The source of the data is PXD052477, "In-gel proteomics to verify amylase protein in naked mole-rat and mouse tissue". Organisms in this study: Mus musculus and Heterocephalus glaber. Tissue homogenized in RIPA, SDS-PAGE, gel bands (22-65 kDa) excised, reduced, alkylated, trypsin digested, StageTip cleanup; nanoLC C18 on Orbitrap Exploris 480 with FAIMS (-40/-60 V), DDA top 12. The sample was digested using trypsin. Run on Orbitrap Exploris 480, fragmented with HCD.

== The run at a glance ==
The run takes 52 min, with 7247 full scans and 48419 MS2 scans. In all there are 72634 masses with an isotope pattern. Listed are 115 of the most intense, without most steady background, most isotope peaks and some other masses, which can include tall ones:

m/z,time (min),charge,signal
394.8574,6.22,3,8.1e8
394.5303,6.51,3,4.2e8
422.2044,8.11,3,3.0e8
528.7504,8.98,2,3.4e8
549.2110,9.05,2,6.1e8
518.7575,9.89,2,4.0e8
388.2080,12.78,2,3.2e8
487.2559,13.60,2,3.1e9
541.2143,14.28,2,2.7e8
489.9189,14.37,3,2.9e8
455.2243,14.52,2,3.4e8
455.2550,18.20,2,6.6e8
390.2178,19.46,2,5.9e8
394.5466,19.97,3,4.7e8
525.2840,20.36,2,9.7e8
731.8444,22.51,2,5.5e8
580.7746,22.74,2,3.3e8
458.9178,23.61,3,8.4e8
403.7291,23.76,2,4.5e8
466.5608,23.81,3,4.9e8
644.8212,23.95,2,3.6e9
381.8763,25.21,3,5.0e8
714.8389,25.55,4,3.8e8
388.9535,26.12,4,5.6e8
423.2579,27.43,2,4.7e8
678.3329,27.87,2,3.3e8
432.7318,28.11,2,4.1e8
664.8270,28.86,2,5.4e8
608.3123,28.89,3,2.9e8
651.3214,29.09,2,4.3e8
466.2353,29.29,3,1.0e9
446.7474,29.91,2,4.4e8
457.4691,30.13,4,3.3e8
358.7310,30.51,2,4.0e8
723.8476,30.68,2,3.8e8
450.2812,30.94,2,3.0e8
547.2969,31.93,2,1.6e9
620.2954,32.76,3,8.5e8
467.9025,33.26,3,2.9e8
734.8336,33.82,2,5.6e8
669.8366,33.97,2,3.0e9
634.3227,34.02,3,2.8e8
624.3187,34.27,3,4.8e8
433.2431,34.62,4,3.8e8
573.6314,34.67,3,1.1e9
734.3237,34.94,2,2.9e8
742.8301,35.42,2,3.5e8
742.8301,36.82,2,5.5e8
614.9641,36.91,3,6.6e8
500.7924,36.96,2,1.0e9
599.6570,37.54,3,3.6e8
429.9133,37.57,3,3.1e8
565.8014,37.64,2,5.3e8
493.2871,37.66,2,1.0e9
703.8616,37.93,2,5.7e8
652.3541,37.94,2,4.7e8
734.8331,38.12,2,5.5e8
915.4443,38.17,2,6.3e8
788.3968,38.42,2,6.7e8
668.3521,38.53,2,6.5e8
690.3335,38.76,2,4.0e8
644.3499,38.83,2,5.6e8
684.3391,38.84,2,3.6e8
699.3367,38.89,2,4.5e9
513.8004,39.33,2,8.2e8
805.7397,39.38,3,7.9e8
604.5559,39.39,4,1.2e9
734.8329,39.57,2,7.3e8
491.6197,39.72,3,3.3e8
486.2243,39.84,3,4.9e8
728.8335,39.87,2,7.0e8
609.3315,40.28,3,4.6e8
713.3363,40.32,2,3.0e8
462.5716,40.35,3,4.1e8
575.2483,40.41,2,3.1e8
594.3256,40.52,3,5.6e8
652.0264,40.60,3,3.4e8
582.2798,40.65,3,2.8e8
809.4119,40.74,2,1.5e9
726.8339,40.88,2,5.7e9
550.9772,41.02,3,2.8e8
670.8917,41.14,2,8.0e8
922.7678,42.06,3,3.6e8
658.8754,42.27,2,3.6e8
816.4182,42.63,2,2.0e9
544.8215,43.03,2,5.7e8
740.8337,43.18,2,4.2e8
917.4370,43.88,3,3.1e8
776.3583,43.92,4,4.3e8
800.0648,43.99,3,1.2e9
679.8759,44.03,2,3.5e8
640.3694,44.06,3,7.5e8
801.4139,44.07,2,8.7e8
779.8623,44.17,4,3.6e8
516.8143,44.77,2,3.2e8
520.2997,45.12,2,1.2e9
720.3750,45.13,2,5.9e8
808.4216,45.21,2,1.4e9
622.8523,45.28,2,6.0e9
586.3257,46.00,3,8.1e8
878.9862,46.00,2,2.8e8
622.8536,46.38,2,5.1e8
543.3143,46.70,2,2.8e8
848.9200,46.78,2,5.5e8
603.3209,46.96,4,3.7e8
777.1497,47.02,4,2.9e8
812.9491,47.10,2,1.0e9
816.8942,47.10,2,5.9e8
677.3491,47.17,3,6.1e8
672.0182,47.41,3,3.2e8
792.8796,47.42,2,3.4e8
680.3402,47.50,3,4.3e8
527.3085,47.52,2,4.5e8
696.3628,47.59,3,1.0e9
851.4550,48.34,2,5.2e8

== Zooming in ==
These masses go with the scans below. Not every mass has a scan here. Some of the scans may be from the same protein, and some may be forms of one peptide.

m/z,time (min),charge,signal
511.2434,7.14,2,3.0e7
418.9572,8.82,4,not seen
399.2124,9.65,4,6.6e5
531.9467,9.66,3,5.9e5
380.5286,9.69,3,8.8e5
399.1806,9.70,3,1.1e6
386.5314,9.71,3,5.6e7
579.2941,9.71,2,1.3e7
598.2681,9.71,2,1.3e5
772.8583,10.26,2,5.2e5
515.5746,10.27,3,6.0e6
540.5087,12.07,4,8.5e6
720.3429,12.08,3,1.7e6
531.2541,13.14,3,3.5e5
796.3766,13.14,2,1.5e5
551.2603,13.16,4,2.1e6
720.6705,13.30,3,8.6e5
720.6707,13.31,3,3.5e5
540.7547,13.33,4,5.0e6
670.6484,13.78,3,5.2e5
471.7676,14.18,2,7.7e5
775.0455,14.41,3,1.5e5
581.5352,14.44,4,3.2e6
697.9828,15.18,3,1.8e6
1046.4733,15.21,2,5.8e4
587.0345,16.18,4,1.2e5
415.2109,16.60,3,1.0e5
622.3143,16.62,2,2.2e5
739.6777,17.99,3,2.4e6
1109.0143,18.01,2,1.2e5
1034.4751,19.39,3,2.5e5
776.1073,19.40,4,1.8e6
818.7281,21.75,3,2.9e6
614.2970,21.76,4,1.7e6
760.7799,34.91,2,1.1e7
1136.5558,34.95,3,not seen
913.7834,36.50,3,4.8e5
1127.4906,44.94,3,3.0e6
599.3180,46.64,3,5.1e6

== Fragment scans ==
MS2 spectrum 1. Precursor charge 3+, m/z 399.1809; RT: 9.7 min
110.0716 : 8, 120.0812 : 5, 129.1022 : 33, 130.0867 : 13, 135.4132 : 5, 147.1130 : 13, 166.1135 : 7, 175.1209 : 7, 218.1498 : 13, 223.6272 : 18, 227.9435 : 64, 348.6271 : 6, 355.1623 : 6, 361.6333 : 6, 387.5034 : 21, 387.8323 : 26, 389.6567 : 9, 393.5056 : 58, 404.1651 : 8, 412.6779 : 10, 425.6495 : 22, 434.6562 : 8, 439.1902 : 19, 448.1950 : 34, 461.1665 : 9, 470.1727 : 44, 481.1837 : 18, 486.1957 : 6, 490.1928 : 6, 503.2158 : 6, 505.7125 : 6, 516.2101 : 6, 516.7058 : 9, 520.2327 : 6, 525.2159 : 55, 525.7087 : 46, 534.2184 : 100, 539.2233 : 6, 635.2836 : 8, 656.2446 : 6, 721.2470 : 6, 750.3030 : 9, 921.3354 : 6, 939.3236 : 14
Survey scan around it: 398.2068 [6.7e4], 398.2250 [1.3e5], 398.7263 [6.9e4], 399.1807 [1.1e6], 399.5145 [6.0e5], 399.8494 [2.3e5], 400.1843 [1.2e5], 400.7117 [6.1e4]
Putative peptide: KGDAPAAEAEAK with a calcium ion in place of two protons (+37.947 Da) (unlocalised)
Confidence in the match: probable
Protein: Neuromodulin (Gap43, P06837, Mus musculus)
Ions assigned: y1-H2O (129.1022), y1-NH3 (130.0867), y1 (147.1130), y2 (218.1498), b4-NH3 (355.1623), b8^2 (389.6567), precursor-NH3^3 (393.5056), y8-NH3^2 (404.1651), y8^2 (412.6779), y9-H2O^2 (439.1902), y9^2 (448.1950), b10-NH3^2 (481.1837), y10^2 (505.7125), b11-H2O^2 (516.2101), b11-NH3^2 (516.7058), b11^2 (525.2159), y11-NH3^2 (525.7087), y11^2 (534.2184)

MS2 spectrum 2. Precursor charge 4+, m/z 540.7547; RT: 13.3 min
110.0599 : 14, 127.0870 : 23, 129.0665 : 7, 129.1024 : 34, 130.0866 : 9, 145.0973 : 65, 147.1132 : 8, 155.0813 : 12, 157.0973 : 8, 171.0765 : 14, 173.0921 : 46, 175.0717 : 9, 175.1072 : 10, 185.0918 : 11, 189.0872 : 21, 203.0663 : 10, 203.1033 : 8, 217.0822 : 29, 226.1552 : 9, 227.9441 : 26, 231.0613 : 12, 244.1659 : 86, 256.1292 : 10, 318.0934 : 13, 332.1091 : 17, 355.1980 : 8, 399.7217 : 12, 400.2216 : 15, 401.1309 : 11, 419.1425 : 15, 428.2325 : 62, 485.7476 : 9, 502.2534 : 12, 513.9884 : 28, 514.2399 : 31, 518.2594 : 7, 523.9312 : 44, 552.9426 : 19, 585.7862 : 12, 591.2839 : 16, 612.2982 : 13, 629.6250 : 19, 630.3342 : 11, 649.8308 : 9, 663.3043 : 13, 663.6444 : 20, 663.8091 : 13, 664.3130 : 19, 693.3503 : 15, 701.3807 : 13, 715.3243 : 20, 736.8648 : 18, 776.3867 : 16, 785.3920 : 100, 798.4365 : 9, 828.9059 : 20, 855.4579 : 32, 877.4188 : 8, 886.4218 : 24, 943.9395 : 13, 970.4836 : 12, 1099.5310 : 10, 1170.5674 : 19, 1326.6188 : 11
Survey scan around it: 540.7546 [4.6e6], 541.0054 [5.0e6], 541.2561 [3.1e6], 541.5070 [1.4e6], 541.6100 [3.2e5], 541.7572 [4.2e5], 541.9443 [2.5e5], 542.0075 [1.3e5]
Putative peptide: ATTDN(+0.98)SPSSKAEDGPAKEEPK
Confidence in the match: secure
Protein: Neuromodulin (Gap43, P06837, Mus musculus)
Ions assigned: y1-H2O (129.1024), y1-NH3 (130.0866), a2 (145.0973), y1 (147.1132), b2-H2O (155.0813), internal SP-CO (157.0973), b2 (173.0921), internal SS (175.0717), internal TT-CO (175.1072), internal SP (185.0918), internal TD-CO (189.0872), internal N(+0.98)S (203.0663), internal TT (203.1033), internal TD (217.0822), y2-H2O (226.1552), internal DN(+0.98) (231.0613), y2 (244.1659), b3-H2O (256.1292), internal DN(+0.98)S (318.0934), internal TDN(+0.98) (332.1091), y3-H2O (355.1980), y7^2 (399.7217), internal PSSK (400.2216), internal TDN(+0.98)S (419.1425), y8^2 (428.2325), y9^2 (485.7476), y4 (502.2534), y15^3 (523.9312), y16^3 (552.9426), y11^2 (585.7862), y17^3 (591.2839), y18^3 (629.6250), y12^2 (649.8308), y19^3 (663.3043), y19^3 13C (663.6444), y13^2 (693.3503), y6 (701.3807), y14^2 (736.8648), y15-H2O^2 (776.3867), y15^2 (785.3920), y7 (798.4365), y16^2 (828.9059), y8 (855.4579), y17-H2O^2 (877.4188), y17^2 (886.4218), y18^2 (943.9395), y9 (970.4836), y10 (1099.5310), y11 (1170.5674)

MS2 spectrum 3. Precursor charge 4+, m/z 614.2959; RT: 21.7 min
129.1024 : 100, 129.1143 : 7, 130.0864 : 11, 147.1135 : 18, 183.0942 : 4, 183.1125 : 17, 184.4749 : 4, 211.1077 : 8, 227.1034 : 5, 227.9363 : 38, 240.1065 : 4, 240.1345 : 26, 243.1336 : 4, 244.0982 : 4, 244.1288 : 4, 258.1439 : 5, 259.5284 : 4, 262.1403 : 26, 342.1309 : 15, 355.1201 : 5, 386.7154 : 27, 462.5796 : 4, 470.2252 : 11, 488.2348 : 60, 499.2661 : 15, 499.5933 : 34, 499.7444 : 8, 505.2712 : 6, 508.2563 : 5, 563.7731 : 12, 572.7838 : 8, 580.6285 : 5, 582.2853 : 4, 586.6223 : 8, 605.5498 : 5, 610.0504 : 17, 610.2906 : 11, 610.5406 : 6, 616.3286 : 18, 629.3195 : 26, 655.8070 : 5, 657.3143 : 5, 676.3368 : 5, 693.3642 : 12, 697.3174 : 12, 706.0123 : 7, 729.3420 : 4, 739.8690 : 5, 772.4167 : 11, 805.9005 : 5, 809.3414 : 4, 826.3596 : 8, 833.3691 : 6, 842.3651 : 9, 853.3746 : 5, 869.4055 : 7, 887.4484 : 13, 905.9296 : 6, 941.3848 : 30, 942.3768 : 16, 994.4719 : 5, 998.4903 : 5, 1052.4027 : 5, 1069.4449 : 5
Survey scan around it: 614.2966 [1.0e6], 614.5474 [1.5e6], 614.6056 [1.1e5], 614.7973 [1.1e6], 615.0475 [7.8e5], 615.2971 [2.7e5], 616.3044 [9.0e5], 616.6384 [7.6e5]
Putative peptide: (-17.03)-QVEKNDEDQKIEQDGVKPEDK
Confidence in the match: secure
Protein: Neuromodulin (Gap43, P06837, Mus musculus)
Ions assigned: y1-H2O (129.1024), y1-NH3 (130.0864), y1 (147.1135), a2 (183.1125), b2 (211.1077), internal PE (227.1034), internal IE (243.1336), y2-H2O (244.1288), y7^3 (258.1439), y2 (262.1403), internal PED (342.1309), y7^2 (386.7154), y12^3 (462.5796), y4-H2O (470.2252), y4 (488.2348), y9-NH3^2 (499.7444), y13^3 (505.2712), y9^2 (508.2563), y10-H2O^2 (563.7731), y10^2 (572.7838), b5 (582.2853), y15^3 (586.6223), y5 (616.3286), y11^2 (629.3195), b11^2 (655.8070), y12^2 (693.3642), b6 (697.3174), y7 (772.4167), y14-H2O^2 (805.9005), b7-NH3 (809.3414), b7 (826.3596), b14-NH3^2 (833.3691), y8 (887.4484), b8 (941.3848), y9-NH3 (998.4903), b9-NH3 (1052.4027), b9 (1069.4449)

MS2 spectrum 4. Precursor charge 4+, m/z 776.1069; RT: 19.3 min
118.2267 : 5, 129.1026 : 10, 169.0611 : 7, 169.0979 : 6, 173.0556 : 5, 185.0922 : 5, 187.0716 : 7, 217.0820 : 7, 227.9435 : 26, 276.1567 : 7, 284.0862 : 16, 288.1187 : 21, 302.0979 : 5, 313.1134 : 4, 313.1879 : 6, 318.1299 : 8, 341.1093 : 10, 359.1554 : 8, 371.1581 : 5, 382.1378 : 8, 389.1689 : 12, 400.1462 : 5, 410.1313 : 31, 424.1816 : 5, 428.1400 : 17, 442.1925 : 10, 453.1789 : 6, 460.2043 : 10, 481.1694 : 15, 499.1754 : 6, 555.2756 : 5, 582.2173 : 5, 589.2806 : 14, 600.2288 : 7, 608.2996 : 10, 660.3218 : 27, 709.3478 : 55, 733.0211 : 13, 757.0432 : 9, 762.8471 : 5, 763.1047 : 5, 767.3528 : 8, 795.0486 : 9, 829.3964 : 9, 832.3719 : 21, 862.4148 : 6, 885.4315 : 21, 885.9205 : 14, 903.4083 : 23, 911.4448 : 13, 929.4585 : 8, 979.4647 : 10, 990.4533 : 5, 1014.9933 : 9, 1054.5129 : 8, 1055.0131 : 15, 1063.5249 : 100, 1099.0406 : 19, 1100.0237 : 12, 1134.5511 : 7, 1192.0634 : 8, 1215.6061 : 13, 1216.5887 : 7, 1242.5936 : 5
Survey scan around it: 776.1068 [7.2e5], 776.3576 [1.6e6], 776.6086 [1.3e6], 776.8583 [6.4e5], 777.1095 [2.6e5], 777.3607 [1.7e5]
Putative peptide: EGDGSATTDAAPATSPKAEEPSKAGDAPSEEK
Confidence in the match: secure
Protein: Neuromodulin (Gap43, P06837, Mus musculus)
Ions assigned: y1-H2O (129.1026), b2-H2O (169.0611), internal AP (169.0979), internal GD (173.0556), internal SP (185.0922), b2 (187.0716), internal TD (217.0820), y2 (276.1567), b3-H2O (284.0862), internal TDA (288.1187), b3 (302.0979), internal SPK (313.1879), internal TTD (318.1299), b4-H2O (341.1093), internal TDAA (359.1554), internal DAPS (371.1581), internal ATTD (389.1689), b5-H2O (428.1400), b6-H2O (499.1754), internal PKAEE (555.2756), y5 (589.2806), b7-H2O (600.2288), y12^2 (608.2996), y6 (660.3218), y21^3 (709.3478), y22^3 (733.0211), y24^3 (795.0486), y8 (832.3719), y26^3 (862.4148), y17^2 (885.4315), y9 (903.4083), y19^2 (979.4647), y20^2 (1014.9933), y21-H2O^2 (1054.5129), y21-NH3^2 (1055.0131), y21^2 (1063.5249), y22^2 (1099.0406), b23^2 (1100.0237), y23^2 (1134.5511), y24^2 (1192.0634), y12 (1215.6061), y25^2 (1242.5936)

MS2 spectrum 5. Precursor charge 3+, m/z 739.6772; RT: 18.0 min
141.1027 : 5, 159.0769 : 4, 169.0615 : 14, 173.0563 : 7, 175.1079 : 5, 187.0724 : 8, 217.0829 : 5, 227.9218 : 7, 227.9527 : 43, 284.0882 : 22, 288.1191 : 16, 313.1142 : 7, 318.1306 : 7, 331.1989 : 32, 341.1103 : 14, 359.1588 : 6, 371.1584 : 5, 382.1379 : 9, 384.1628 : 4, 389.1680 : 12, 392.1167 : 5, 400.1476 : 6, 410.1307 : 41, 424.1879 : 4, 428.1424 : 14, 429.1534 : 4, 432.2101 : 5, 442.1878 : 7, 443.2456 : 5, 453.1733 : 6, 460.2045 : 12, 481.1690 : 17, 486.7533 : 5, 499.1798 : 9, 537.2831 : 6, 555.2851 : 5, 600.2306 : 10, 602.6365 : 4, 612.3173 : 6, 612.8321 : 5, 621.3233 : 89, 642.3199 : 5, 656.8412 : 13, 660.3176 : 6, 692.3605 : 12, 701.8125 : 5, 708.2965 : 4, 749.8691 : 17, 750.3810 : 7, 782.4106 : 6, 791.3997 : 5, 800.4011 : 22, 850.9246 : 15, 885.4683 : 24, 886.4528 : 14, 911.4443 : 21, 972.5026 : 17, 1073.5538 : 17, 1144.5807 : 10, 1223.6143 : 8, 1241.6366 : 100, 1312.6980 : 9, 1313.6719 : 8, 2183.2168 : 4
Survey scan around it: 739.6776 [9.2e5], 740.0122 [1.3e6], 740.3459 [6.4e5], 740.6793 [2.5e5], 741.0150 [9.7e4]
Relative to scan 4, this peptide measures about 884.39 Da lighter. The peaks in common include scan 4's b2. Shifted by that mass, divided by the ion's charge: that scan's y17^2 to 443.2456 (y8^2 here), y19^2 to 537.2831 (y10^2 here), y21^2 to 621.3233 (y12^2 here), y22^2 to 656.8412 (y13^2 here), y23^2 to 692.3605 (y14^2 here).
Putative peptide: EGDGSATTDAAPATSPKAEEPSK
Confidence in the match: secure
Protein: Neuromodulin (Gap43, P06837, Mus musculus)
Ions assigned: a2 (159.0769), b2-H2O (169.0615), internal GD (173.0563), b2 (187.0724), internal TD (217.0829), b3-H2O (284.0882), internal TDA (288.1191), internal TTD (318.1306), y3 (331.1989), b4-H2O (341.1103), internal TDAA (359.1588), internal ATTD (389.1680), b5-H2O (428.1424), y8^2 (443.2456), y9^2 (486.7533), b6-H2O (499.1798), y10^2 (537.2831), b7-H2O (600.2306), y12-H2O^2 (612.3173), y12^2 (621.3233), y6-H2O (642.3199), y13^2 (656.8412), y6 (660.3176), y14^2 (692.3605), y15^2 (749.8691), y16-H2O^2 (791.3997), y16^2 (800.4011), y17^2 (850.9246), y8 (885.4683), y18^2 (886.4528), y9 (972.5026), y10 (1073.5538), y11 (1144.5807), y12-H2O (1223.6143), y12 (1241.6366), y13 (1312.6980)

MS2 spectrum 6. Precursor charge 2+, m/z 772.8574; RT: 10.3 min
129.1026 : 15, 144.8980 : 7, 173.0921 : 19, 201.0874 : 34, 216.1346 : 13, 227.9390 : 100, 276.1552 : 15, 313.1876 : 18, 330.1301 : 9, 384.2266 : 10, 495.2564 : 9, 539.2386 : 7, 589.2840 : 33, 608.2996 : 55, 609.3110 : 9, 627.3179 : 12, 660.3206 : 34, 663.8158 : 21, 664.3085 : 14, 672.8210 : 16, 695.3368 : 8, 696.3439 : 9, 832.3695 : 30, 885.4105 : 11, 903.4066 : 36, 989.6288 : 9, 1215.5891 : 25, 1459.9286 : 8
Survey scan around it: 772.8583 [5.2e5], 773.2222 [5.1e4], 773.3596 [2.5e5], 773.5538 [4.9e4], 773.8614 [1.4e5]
Against scan 4, this peptide measures about 1556.70 Da lighter. Recurring here: that scan's y2, y5, y6, y8, y9, y12 and y12^2.
Putative peptide: AEEPSKAGDAPSEEK
Confidence in the match: secure
Protein: Neuromodulin (Gap43, P06837, Mus musculus)
Ions assigned: y1-H2O (129.1026), a2 (173.0921), b2 (201.0874), internal SK (216.1346), y2 (276.1552), internal PSK (313.1876), b3 (330.1301), internal PSKA (384.2266), y5 (589.2840), y12^2 (608.2996), y6 (660.3206), y13-H2O^2 (663.8158), y13-NH3^2 (664.3085), y13^2 (672.8210), b7-H2O (695.3368), y8 (832.3695), y9 (903.4066), y12 (1215.5891)

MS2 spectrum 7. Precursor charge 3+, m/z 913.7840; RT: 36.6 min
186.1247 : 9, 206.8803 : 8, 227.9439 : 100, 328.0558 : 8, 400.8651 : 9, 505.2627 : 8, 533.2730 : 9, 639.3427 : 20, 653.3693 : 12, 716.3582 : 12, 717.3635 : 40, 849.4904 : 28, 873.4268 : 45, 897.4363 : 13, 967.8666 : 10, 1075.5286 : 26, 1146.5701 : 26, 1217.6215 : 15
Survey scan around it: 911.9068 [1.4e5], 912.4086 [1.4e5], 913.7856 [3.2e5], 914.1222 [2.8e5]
Putative peptide: EEPKQADVPAAVTDAAATTPAAEDAATK
Confidence in the match: probable
Protein: Neuromodulin (Gap43, P06837, Mus musculus)
Ions assigned: y5 (505.2627), b10^2 (533.2730), b14-H2O^2 (717.3635), y9 (873.4268), b8 (897.4363), y11 (1075.5286), y12 (1146.5701), y13 (1217.6215)

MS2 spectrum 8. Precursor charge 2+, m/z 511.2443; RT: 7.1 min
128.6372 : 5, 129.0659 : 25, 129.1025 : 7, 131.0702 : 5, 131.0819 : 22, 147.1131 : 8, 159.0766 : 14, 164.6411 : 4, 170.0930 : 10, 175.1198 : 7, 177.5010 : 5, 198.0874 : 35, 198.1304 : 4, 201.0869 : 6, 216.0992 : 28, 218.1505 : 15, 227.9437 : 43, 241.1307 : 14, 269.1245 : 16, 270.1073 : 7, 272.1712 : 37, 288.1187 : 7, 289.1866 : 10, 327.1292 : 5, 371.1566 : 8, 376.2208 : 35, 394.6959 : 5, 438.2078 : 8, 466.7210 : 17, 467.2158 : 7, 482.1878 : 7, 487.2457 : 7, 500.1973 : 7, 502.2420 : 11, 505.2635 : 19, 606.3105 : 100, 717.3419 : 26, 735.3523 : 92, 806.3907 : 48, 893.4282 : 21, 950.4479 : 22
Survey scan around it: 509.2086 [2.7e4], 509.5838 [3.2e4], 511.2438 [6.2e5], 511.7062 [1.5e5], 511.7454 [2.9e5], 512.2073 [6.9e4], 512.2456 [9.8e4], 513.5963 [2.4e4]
Putative peptide: AGSAETESAAK
Confidence in the match: secure
Protein: Neuromodulin (Gap43, P06837, Mus musculus)
Ions assigned: b2 (129.0659), y1-H2O (129.1025), internal SA-CO (131.0819), y1 (147.1131), internal SA (159.0766), b3-H2O (198.0874), internal AE (201.0869), b3 (216.0992), y2 (218.1505), b4-H2O (269.1245), internal SAE-H2O (270.1073), internal SAE (288.1187), y3 (289.1866), y4 (376.2208), y8-H2O^2 (394.6959), y9-H2O^2 (438.2078), y10-H2O^2 (466.7210), y10-NH3^2 (467.2158), y5-H2O (487.2457), precursor-H2O^2 (502.2420), y5 (505.2635), y6 (606.3105), y7-H2O (717.3419), y7 (735.3523), y8 (806.3907), y9 (893.4282), y10 (950.4479)

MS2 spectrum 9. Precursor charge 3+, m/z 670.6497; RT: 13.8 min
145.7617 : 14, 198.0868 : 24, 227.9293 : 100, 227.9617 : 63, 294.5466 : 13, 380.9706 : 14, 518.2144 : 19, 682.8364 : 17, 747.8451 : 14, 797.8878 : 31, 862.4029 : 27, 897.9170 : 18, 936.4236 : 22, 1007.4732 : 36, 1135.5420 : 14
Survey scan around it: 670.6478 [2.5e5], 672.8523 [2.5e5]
Putative peptide: AGSAETESAAKATTDNSPSSK
Confidence in the match: probable
Protein: Neuromodulin (Gap43, P06837, Mus musculus)
Ions assigned: b3-H2O (198.0868), y14^2 (682.8364), y16^2 (797.8878), y17^2 (862.4029), y18^2 (897.9170), y9 (936.4236), y10 (1007.4732), y11 (1135.5420)

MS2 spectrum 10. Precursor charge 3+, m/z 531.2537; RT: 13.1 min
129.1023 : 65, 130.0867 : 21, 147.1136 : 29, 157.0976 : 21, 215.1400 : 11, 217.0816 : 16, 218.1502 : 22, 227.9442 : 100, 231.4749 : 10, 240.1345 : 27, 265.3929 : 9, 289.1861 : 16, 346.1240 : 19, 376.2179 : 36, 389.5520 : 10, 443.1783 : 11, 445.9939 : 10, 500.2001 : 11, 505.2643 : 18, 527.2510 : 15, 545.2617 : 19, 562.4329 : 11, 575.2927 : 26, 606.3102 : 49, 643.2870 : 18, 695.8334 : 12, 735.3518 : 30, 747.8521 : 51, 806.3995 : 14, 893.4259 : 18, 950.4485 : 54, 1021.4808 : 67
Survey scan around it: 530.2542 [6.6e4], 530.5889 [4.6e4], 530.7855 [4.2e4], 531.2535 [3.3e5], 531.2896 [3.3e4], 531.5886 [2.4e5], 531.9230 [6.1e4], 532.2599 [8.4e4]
Compared with scan 8, this peptide measures about 570.27 Da heavier. Recurring here: scan 8's y3, y4, y5, y6, y7, y8, y9 and y10.
Putative peptide: PSEEKAGSAETESAAK
Confidence in the match: secure
Protein: Neuromodulin (Gap43, P06837, Mus musculus)
Ions assigned: y1-H2O (129.1023), y1-NH3 (130.0867), y1 (147.1136), a2 (157.0976), internal SE (217.0816), y2 (218.1502), y3 (289.1861), internal SEE (346.1240), y4 (376.2179), b4 (443.1783), y5 (505.2643), y12^2 (575.2927), y6 (606.3102), b13-H2O^2 (643.2870), y14-NH3^2 (695.8334), y7 (735.3518), y15^2 (747.8521), y8 (806.3995), y9 (893.4259), y10 (950.4485), y11 (1021.4808)

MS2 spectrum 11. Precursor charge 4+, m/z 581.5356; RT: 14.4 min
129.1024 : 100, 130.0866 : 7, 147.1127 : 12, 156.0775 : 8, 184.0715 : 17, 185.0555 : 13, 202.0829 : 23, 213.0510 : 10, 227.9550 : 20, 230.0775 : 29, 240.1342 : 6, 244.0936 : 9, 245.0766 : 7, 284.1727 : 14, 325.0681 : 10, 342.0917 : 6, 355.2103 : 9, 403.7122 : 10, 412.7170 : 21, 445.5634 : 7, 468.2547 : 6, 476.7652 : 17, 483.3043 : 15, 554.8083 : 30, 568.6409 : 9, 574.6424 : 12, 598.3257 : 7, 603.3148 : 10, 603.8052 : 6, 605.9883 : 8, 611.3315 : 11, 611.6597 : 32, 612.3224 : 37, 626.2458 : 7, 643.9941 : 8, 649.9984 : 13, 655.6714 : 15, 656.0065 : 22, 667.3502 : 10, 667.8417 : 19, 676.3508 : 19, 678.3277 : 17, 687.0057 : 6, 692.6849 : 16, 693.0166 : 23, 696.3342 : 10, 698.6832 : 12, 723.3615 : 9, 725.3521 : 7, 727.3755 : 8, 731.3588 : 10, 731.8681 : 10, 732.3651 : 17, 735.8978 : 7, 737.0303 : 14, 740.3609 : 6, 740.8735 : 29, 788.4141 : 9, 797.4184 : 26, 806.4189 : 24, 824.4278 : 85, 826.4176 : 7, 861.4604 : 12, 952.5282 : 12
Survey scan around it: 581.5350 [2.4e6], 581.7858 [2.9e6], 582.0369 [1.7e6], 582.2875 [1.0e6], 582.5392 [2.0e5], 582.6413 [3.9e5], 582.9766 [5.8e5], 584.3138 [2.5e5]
Putative peptide: NDEDQKIEQDGVKPEDKAHK
Confidence in the match: secure
Protein: Neuromodulin (Gap43, P06837, Mus musculus)
Ions assigned: y1-H2O (129.1024), y1-NH3 (130.0866), y1 (147.1127), a2 (202.0829), b2-NH3 (213.0510), b2 (230.0775), internal DQ (244.0936), internal DE (245.0766), y2 (284.1727), b3-NH3 (342.0917), y3 (355.2103), y7-H2O^2 (403.7122), y7^2 (412.7170), y8-NH3^2 (468.2547), y8^2 (476.7652), y4 (483.3043), y10^2 (554.8083), y15^3 (574.6424), y5 (598.3257), y11-H2O^2 (603.3148), y11-NH3^2 (603.8052), y11^2 (612.3224), y17^3 (655.6714), y17^3 13C (656.0065), y12-H2O^2 (667.3502), y12-NH3^2 (667.8417), y12^2 (676.3508), y18^3 (698.6832), y6 (727.3755), y13-H2O^2 (731.8681), y13-NH3^2 (732.3651), y19^3 (737.0303), y13^2 (740.8735), y14-H2O^2 (788.4141), y14^2 (797.4184), y7-H2O (806.4189), y7 (824.4278), y15^2 (861.4604), y8 (952.5282)

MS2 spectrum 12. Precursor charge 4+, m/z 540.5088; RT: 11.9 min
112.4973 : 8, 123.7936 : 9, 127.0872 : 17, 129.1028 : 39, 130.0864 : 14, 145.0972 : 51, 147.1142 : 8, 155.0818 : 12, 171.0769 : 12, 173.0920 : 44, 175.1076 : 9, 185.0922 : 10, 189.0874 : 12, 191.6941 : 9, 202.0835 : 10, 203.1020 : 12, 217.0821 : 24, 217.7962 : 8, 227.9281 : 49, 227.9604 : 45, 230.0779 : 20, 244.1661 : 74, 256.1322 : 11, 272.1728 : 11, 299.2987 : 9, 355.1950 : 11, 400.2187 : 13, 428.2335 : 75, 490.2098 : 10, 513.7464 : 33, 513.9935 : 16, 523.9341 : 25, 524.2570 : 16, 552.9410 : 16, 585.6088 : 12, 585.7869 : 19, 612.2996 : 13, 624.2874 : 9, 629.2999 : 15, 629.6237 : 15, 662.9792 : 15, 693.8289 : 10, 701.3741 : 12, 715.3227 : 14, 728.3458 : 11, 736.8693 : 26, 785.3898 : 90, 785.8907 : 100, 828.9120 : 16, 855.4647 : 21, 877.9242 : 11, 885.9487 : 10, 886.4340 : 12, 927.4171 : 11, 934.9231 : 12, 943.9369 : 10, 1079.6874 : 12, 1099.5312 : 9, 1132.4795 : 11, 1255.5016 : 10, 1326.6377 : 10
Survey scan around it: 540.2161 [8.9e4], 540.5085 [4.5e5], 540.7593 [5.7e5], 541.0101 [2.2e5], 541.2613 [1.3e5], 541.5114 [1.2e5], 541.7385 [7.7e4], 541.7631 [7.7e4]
Relative to scan 2, this peptide measures about 0.98 Da lighter. Shared peaks include that scan's y8^2, y10, y11^2, y14^2, y15^2, y15^3, y16^2 and y16^3. Shifted by that mass, divided by the ion's charge: scan 2's y18^3 to 629.2999, y19^3 to 662.9792.
Putative peptide: ATTDNSPSSKAEDGPAKEEPK
Confidence in the match: secure
Protein: Neuromodulin (Gap43, P06837, Mus musculus)
Ions assigned: y1-H2O (129.1028), y1-NH3 (130.0864), a2 (145.0972), y1 (147.1142), b2-H2O (155.0818), b2 (173.0920), internal TT-CO (175.1076), internal SP (185.0922), internal TD-CO (189.0874), internal NS (202.0835), internal TT (203.1020), internal TD (217.0821), internal DN (230.0779), y2 (244.1661), b3-H2O (256.1322), y3-H2O (355.1950), internal PSSK (400.2187), y8^2 (428.2335), y15^3 (523.9341), y16^3 (552.9410), y11^2 (585.7869), y18^3 (629.2999), y19^3 (662.9792), y6 (701.3741), y14-NH3^2 (728.3458), y14^2 (736.8693), y15^2 (785.3898), y15^2 13C (785.8907), y16^2 (828.9120), y8 (855.4647), y18-NH3^2 (934.9231), y10 (1099.5312)

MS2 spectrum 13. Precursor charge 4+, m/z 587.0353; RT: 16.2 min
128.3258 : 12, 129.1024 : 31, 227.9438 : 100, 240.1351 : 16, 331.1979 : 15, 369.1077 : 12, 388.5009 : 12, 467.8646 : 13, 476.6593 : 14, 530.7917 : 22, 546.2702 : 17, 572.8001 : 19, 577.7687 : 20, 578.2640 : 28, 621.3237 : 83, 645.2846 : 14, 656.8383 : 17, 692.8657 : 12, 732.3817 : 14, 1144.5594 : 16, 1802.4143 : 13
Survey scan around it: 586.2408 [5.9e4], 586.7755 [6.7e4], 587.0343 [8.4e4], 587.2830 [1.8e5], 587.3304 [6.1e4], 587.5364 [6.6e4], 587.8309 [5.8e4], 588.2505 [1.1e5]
Relative to scan 5, this peptide measures about 128.10 Da heavier. Recurring here: that scan's y3, y12^2 and y13^2.
Putative peptide: KEGDGSATTDAAPATSPKAEEPSK
Confidence in the match: uncertain
Protein: Neuromodulin (Gap43, P06837, Mus musculus), if the peptide is right
Ions assigned: y1-H2O (129.1024), b2-H2O (240.1351), y3 (331.1979), y11^2 (572.8001), y12^2 (621.3237), b7 (645.2846), y13^2 (656.8383)

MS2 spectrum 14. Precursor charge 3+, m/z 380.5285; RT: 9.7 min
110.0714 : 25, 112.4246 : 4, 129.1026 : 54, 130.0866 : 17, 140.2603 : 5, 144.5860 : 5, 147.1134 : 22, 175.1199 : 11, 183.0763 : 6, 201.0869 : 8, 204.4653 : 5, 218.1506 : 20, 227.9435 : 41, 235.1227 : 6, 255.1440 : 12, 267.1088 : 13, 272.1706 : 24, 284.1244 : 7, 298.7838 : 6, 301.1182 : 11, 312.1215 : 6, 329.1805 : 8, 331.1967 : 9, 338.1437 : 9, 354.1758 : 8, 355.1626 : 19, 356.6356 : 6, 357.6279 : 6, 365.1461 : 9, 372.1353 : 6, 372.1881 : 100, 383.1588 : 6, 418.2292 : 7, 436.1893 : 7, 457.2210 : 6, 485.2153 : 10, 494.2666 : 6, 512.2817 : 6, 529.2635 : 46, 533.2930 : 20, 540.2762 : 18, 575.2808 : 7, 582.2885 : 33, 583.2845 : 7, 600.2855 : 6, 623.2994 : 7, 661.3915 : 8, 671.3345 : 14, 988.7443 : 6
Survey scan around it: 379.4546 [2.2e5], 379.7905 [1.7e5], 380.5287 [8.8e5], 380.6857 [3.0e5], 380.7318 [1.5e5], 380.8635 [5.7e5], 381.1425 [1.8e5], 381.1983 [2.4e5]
Putative peptide: KGDAPAAE(-18.01)AEAK
Confidence in the match: probable
Other candidates: KGDAPAAEAE(-18.01)AK [outside chance]
The fragments leave the site open.
Protein: Neuromodulin (Gap43, P06837, Mus musculus)
Ions assigned for the first candidate: y1-H2O (129.1026), y1-NH3 (130.0866), y1 (147.1134), internal AE(-18.01) (183.0763), internal AE (201.0869), y2 (218.1506), b5^2 (235.1227), b3-NH3 (284.1244), internal E(-18.01)AE (312.1215), y3-H2O (329.1805), b4-H2O (354.1758), b4-NH3 (355.1626), b4 (372.1881), internal AE(-18.01)AE (383.1588), y4 (418.2292), a6 (512.2817), y5 (529.2635), b6 (540.2762), y6-H2O (582.2885), y7 (671.3345)

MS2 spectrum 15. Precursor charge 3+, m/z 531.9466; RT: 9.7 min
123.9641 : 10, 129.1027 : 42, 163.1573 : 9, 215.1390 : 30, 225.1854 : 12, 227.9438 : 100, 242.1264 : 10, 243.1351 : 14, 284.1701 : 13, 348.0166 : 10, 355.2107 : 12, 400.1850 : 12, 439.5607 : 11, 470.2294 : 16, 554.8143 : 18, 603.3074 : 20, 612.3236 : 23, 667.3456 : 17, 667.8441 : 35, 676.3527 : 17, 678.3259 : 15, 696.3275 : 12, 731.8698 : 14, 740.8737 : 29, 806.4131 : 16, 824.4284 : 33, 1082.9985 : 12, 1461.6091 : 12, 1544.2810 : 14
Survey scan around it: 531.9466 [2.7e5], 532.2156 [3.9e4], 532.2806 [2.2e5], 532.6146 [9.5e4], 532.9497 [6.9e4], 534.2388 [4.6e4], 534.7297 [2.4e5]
Relative to scan 11, the neutral mass is about 729.30 Da lighter. Shared peaks include that scan's y2, y3, y7, y10^2, y11^2, y12^2 and y13^2.
Putative peptide: IEQDGVKPEDKAHK
Confidence in the match: secure
Protein: Neuromodulin (Gap43, P06837, Mus musculus)
Ions assigned: y1-H2O (129.1027), a2 (215.1390), b2 (243.1351), y2 (284.1701), y3 (355.2107), internal QDGV (400.1850), internal KPED (470.2294), y10^2 (554.8143), y11^2 (612.3236), y12-H2O^2 (667.3456), y12-NH3^2 (667.8441), y12^2 (676.3527), internal PEDKAH (678.3259), y13-H2O^2 (731.8698), y13^2 (740.8737), y7-H2O (806.4131), y7 (824.4284)

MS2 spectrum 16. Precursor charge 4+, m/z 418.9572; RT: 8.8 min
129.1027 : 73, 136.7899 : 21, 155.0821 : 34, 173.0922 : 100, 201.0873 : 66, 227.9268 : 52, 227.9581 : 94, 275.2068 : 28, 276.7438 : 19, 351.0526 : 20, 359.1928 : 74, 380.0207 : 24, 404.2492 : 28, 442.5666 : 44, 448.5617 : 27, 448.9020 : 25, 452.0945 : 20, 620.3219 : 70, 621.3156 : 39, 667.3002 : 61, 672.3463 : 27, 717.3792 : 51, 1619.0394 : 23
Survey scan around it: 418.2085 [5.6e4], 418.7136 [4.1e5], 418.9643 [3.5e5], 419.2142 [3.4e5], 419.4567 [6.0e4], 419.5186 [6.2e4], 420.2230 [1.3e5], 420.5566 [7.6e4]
Against scan 6, this peptide measures about 128.10 Da heavier. The peaks in common include that scan's b2. Shifted by that mass, divided by the ion's charge: scan 6's y2 to 404.2492 (y3 here), y5 to 717.3792 (y6 here), y12^2 to 672.3463 (y13^2 here).
Putative peptide: AEEPSKAGDAPSEEKK
Confidence in the match: probable
Protein: Neuromodulin (Gap43, P06837, Mus musculus)
Ions assigned: y1-H2O (129.1027), a2 (173.0922), b2 (201.0873), y2 (275.2068), y6^2 (359.1928), y3 (404.2492), y13^3 (448.5617), y5 (620.3219), y13^2 (672.3463), y6 (717.3792)

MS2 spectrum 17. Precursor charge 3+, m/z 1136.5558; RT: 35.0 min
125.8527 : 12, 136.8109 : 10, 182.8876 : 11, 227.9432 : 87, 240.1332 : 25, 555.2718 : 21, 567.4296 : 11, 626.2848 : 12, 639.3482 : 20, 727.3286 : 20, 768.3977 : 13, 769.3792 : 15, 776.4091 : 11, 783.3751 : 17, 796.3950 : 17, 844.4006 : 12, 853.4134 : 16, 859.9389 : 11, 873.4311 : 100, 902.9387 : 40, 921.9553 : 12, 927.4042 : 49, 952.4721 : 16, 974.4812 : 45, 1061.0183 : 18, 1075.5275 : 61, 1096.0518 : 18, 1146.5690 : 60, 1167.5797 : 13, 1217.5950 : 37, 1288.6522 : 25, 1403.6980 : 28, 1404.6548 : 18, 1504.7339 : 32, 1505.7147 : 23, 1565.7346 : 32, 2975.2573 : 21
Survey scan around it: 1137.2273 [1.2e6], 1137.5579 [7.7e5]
Compared with scan 7, the neutral mass is about 668.32 Da heavier. Shared peaks include scan 7's y9, y11, y12 and y13. Shifted by that mass: scan 7's b8 to 1565.7346 (b15 here).
Putative peptide: AEDGPAKEEPKQADVPAAVTDAAATTPAAEDAATK
Confidence in the match: probable
Protein: Neuromodulin (Gap43, P06837, Mus musculus)
Ions assigned: internal PAA (240.1332), internal PKQADV (639.3482), b15^2 (783.3751), y9 (873.4311), b18^2 (902.9387), y20^2 (921.9553), b9 (927.4042), b19^2 (952.4721), y10 (974.4812), y11 (1075.5275), y12 (1146.5690), y13 (1217.5950), y14 (1288.6522), b15 (1565.7346)

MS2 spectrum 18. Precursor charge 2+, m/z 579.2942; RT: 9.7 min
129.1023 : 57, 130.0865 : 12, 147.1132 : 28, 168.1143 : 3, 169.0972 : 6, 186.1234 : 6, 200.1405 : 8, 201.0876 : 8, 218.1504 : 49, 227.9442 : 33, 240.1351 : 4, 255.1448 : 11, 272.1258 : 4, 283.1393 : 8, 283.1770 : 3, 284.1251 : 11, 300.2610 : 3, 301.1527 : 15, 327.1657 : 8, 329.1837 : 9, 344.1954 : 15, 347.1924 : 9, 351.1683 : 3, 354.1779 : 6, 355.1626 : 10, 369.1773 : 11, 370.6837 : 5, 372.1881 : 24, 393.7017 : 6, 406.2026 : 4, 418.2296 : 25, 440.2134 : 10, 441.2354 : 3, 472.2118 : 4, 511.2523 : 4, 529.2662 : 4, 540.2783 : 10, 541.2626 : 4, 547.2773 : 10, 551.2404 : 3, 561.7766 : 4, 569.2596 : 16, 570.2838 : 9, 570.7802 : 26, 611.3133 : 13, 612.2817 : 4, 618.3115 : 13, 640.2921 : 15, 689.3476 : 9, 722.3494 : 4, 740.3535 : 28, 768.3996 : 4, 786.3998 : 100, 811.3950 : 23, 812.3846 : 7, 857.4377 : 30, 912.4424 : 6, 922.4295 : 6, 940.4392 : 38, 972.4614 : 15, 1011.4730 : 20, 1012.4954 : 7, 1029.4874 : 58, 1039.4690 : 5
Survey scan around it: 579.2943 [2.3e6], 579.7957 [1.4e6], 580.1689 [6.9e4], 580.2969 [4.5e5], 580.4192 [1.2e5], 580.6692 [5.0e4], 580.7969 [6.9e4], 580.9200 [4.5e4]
Compared with scan 14, the neutral mass is about 18.01 Da heavier. The peaks in common include that scan's b4, b6, y1, y2 and y4. Moved by the same mass: that scan's y5 to 547.2773, y7 to 689.3476.
Putative peptide: KGDAPAAEAEAK
Confidence in the match: secure
Protein: Neuromodulin (Gap43, P06837, Mus musculus)
Ions assigned: y1-H2O (129.1023), y1-NH3 (130.0865), y1 (147.1132), b2-H2O (168.1143), b2-NH3 (169.0972), b2 (186.1234), y2-H2O (200.1405), internal AE (201.0876), y2 (218.1504), internal APA (240.1351), internal AAE (272.1258), b3-H2O (283.1393), b3-NH3 (284.1251), b3 (301.1527), y3-H2O (329.1837), a4 (344.1954), y3 (347.1924), b4-H2O (354.1779), b4-NH3 (355.1626), internal PAAE (369.1773), b8^2 (370.6837), b4 (372.1881), y8^2 (393.7017), b9^2 (406.2026), y4 (418.2296), internal PAAEA (440.2134), y5-H2O (529.2662), b6 (540.2783), y5 (547.2773), internal PAAEAE (569.2596), precursor-H2O^2 (570.2838), precursor-NH3^2 (570.7802), b7 (611.3133), y6 (618.3115), y7 (689.3476), b8-H2O (722.3494), b8 (740.3535), y8 (786.3998), b9 (811.3950), y9 (857.4377), a10 (912.4424), b10-H2O (922.4295), b10 (940.4392), y10 (972.4614), b11 (1011.4730), y11 (1029.4874)

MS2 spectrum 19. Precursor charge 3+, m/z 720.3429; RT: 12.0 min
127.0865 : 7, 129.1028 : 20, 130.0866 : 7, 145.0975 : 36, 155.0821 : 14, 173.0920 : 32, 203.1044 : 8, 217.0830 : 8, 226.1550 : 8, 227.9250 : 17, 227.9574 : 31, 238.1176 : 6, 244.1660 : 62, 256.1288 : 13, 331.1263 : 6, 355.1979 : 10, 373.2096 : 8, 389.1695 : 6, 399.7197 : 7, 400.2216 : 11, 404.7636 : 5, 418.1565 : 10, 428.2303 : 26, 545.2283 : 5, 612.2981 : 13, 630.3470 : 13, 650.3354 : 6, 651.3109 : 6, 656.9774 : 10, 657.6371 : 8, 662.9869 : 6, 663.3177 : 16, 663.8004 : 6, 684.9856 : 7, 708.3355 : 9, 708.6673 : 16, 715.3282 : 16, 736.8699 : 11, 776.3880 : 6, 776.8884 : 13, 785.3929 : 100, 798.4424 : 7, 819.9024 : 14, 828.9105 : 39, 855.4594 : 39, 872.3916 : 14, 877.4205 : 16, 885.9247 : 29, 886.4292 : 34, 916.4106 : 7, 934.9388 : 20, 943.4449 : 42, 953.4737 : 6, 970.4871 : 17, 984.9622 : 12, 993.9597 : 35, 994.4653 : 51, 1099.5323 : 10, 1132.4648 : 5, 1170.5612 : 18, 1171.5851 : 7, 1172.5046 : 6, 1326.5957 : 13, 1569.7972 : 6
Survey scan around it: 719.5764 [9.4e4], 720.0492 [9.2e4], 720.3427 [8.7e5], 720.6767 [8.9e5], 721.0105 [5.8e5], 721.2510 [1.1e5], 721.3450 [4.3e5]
The same neutral mass as scan 12, at another charge and at about the same time. Shared peaks include scan 12's b2, y2, y8, y8^2, y10, y14^2, y15^2 and y16^2.
Putative peptide: ATTDNSPSSKAEDGPAKEEPK
Confidence in the match: secure
Protein: Neuromodulin (Gap43, P06837, Mus musculus)
Ions assigned: y1-H2O (129.1028), y1-NH3 (130.0866), a2 (145.0975), b2-H2O (155.0821), b2 (173.0920), internal TT (203.1044), internal TD (217.0830), y2-H2O (226.1550), y2 (244.1660), b3-H2O (256.1288), internal TDN (331.1263), y3-H2O (355.1979), y3 (373.2096), b4 (389.1695), y7^2 (399.7197), internal PSSK (400.2216), internal TDNS (418.1565), y8^2 (428.2303), y5 (630.3470), y14^2 (736.8699), y15-H2O^2 (776.3880), y15-NH3^2 (776.8884), y15^2 (785.3929), y7 (798.4424), y16-H2O^2 (819.9024), y16^2 (828.9105), y8 (855.4594), y17-NH3^2 (877.4205), y17^2 (885.9247), y17^2 13C (886.4292), y18-NH3^2 (934.9388), y18^2 (943.4449), y9-NH3 (953.4737), y9 (970.4871), y19-H2O^2 (984.9622), y19^2 (993.9597), y19^2 13C (994.4653), y10 (1099.5323), y11 (1170.5612), b12-NH3 (1172.5046), y15 (1569.7972)

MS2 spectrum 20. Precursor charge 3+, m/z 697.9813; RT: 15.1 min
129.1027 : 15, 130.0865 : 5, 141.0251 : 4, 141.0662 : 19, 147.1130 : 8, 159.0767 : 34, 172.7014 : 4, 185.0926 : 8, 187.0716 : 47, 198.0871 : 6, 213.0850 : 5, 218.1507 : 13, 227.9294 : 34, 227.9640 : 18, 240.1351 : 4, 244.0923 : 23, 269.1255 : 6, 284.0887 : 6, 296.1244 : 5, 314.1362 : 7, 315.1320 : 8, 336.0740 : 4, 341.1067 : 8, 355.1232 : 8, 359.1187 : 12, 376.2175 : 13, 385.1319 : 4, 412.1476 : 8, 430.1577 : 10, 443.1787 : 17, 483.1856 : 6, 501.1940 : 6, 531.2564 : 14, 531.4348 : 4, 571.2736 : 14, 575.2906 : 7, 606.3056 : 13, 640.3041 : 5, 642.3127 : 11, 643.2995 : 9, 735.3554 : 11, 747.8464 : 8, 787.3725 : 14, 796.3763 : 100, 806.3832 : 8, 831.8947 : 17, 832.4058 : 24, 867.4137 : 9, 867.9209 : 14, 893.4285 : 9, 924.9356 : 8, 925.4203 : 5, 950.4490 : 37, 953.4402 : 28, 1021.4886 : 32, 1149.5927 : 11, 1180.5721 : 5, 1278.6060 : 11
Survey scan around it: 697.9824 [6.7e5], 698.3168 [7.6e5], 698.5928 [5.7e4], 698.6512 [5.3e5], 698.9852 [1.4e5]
Relative to scan 10, this peptide measures about 500.18 Da heavier. The peaks in common include scan 10's y6, y7, y8, y9, y10, y11, y12^2 and y15^2.
Putative peptide: GEGDAAPSEEKAGSAETESAAK
Confidence in the match: secure
Protein: Neuromodulin (Gap43, P06837, Mus musculus)
Ions assigned: y1-H2O (129.1027), y1-NH3 (130.0865), y1 (147.1130), a2 (159.0767), internal PS (185.0926), b2 (187.0716), y2 (218.1507), internal AAP (240.1351), b3 (244.0923), internal PSE-H2O (296.1244), internal PSE (314.1362), internal GDAA (315.1320), b4-H2O (341.1067), b4 (359.1187), y4 (376.2175), b5-H2O (412.1476), b5 (430.1577), internal PSEE (443.1787), b6-H2O (483.1856), b6 (501.1940), internal PSEEK (571.2736), y12^2 (575.2906), y6 (606.3056), internal PSEEKA (642.3127), y7 (735.3554), y15^2 (747.8464), y16-H2O^2 (787.3725), y16^2 (796.3763), y8 (806.3832), y17^2 (831.8947), y18^2 (867.4137), y18^2 13C (867.9209), y9 (893.4285), y19^2 (924.9356), y10 (950.4490), y20^2 (953.4402), y11 (1021.4886), y12 (1149.5927), y13 (1278.6060)

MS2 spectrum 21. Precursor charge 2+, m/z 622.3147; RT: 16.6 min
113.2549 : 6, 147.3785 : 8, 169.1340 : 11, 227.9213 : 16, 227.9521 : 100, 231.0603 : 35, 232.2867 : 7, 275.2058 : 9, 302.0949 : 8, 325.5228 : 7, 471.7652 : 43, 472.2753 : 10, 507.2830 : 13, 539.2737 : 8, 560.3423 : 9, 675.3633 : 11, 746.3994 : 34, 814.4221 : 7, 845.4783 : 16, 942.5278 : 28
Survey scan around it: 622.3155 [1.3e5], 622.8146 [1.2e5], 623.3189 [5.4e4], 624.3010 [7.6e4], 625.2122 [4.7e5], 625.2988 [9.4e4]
Putative peptide: DDAPVADGVEKK
Confidence in the match: secure
Protein: Neuromodulin (Gap43, P06837, Mus musculus)
Ions assigned: b2 (231.0603), y2 (275.2058), b3 (302.0949), y9^2 (471.7652), y10^2 (507.2830), y5 (560.3423), y6 (675.3633), y7 (746.3994), y8 (845.4783), y9 (942.5278)

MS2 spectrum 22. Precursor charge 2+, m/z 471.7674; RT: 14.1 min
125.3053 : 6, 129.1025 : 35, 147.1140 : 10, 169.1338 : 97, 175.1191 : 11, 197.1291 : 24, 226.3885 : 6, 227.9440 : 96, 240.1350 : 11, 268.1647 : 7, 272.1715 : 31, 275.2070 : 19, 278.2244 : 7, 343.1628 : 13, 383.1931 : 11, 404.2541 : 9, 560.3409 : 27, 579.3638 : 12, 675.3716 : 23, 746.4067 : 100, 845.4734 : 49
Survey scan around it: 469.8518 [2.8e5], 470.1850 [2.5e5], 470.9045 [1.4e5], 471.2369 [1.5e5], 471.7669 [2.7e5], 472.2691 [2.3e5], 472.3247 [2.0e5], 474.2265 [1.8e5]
Relative to scan 21, the neutral mass is about 301.09 Da lighter. The peaks in common include that scan's y2, y5, y6, y7 and y8.
Putative peptide: PVADGVEKK
Confidence in the match: secure
Protein: Neuromodulin (Gap43, P06837, Mus musculus)
Ions assigned: y1-H2O (129.1025), y1 (147.1140), a2 (169.1338), b2 (197.1291), b3 (268.1647), y2 (275.2070), internal VADG (343.1628), b4 (383.1931), y3 (404.2541), y5 (560.3409), y6 (675.3716), y7 (746.4067), y8 (845.4734)

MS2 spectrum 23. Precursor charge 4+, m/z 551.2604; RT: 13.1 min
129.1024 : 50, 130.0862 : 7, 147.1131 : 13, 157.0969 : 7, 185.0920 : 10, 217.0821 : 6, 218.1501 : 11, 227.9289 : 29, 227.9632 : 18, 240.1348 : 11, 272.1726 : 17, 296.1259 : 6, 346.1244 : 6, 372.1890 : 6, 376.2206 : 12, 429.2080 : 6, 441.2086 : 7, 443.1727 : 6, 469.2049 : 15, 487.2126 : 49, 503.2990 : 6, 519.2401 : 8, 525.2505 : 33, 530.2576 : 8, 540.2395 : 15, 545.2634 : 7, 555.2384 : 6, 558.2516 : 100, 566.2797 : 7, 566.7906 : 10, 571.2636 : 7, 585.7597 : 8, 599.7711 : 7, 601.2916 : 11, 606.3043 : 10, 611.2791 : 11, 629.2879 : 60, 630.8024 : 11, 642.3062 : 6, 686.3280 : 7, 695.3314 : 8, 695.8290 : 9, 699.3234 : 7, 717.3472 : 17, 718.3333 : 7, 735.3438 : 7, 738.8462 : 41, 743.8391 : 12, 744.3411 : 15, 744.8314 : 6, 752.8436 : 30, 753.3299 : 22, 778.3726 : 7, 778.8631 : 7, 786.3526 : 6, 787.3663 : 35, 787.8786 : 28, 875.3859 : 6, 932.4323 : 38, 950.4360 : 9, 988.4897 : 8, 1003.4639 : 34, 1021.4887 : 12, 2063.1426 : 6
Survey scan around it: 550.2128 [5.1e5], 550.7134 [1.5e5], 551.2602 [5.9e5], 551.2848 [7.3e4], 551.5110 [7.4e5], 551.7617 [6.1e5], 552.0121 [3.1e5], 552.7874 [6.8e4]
Putative peptide: unknown

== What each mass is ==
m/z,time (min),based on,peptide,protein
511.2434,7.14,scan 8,AGSAETESAAK,Gap43
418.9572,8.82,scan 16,AEEPSKAGDAPSEEKK,Gap43
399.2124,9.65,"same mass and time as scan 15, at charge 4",IEQDGVKPEDKAHK,Gap43
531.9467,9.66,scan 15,IEQDGVKPEDKAHK,Gap43
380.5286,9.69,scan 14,KGDAPAAE(-18.01)AEAK (site uncertain),Gap43
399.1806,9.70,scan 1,KGDAPAAEAEAK with a calcium ion in place of two protons (+37.947 Da); the site is not settled,Gap43
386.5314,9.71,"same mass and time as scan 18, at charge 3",KGDAPAAEAEAK,Gap43
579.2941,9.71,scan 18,KGDAPAAEAEAK,Gap43
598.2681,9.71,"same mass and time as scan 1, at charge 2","KGDAPAAEAEAK, carrying a calcium ion in place of two protons (+37.947 Da) at an undetermined site",Gap43
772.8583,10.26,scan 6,AEEPSKAGDAPSEEK,Gap43
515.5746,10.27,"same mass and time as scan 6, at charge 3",AEEPSKAGDAPSEEK,Gap43
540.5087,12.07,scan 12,ATTDNSPSSKAEDGPAKEEPK,Gap43
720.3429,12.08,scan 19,ATTDNSPSSKAEDGPAKEEPK,Gap43
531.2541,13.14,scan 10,PSEEKAGSAETESAAK,Gap43
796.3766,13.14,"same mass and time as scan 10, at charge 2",PSEEKAGSAETESAAK,Gap43
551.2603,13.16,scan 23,unassigned,-
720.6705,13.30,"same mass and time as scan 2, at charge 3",ATTDN(+0.98)SPSSKAEDGPAKEEPK,Gap43
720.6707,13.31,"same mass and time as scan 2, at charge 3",ATTDN(+0.98)SPSSKAEDGPAKEEPK,Gap43
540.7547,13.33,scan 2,ATTDN(+0.98)SPSSKAEDGPAKEEPK,Gap43
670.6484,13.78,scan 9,AGSAETESAAKATTDNSPSSK,Gap43
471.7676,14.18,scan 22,PVADGVEKK,Gap43
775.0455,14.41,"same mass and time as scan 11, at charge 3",NDEDQKIEQDGVKPEDKAHK,Gap43
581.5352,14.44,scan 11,NDEDQKIEQDGVKPEDKAHK,Gap43
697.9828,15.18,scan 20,GEGDAAPSEEKAGSAETESAAK,Gap43
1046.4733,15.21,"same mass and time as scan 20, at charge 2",GEGDAAPSEEKAGSAETESAAK,Gap43
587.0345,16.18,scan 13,KEGDGSATTDAAPATSPKAEEPSK (uncertain),"Gap43, if the peptide is right"
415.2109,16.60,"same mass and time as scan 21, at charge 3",DDAPVADGVEKK,Gap43
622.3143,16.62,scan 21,DDAPVADGVEKK,Gap43
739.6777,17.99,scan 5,EGDGSATTDAAPATSPKAEEPSK,Gap43
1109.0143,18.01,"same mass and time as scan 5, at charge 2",EGDGSATTDAAPATSPKAEEPSK,Gap43
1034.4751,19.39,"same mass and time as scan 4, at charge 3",EGDGSATTDAAPATSPKAEEPSKAGDAPSEEK,Gap43
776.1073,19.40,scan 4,EGDGSATTDAAPATSPKAEEPSKAGDAPSEEK,Gap43
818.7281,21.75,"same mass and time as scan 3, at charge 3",(-17.03)-QVEKNDEDQKIEQDGVKPEDK,Gap43
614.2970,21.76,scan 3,(-17.03)-QVEKNDEDQKIEQDGVKPEDK,Gap43
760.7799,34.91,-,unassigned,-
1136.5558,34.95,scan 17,AEDGPAKEEPKQADVPAAVTDAAATTPAAEDAATK,Gap43
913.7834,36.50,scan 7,EEPKQADVPAAVTDAAATTPAAEDAATK,Gap43
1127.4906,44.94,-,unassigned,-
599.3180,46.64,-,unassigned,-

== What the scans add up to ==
- Scans 1, 2, 3, 4, 5, 6, 7, 8, 9, 10, 11, 12, 14, 15, 16, 17, 18, 19, 20, 21 and 22: 17 peptides of Neuromodulin (Gap43, P06837, Mus musculus). These scans cover residues 10-33, 56-67 and 70-181 of its 227 residues. Scan 13 may belong here too.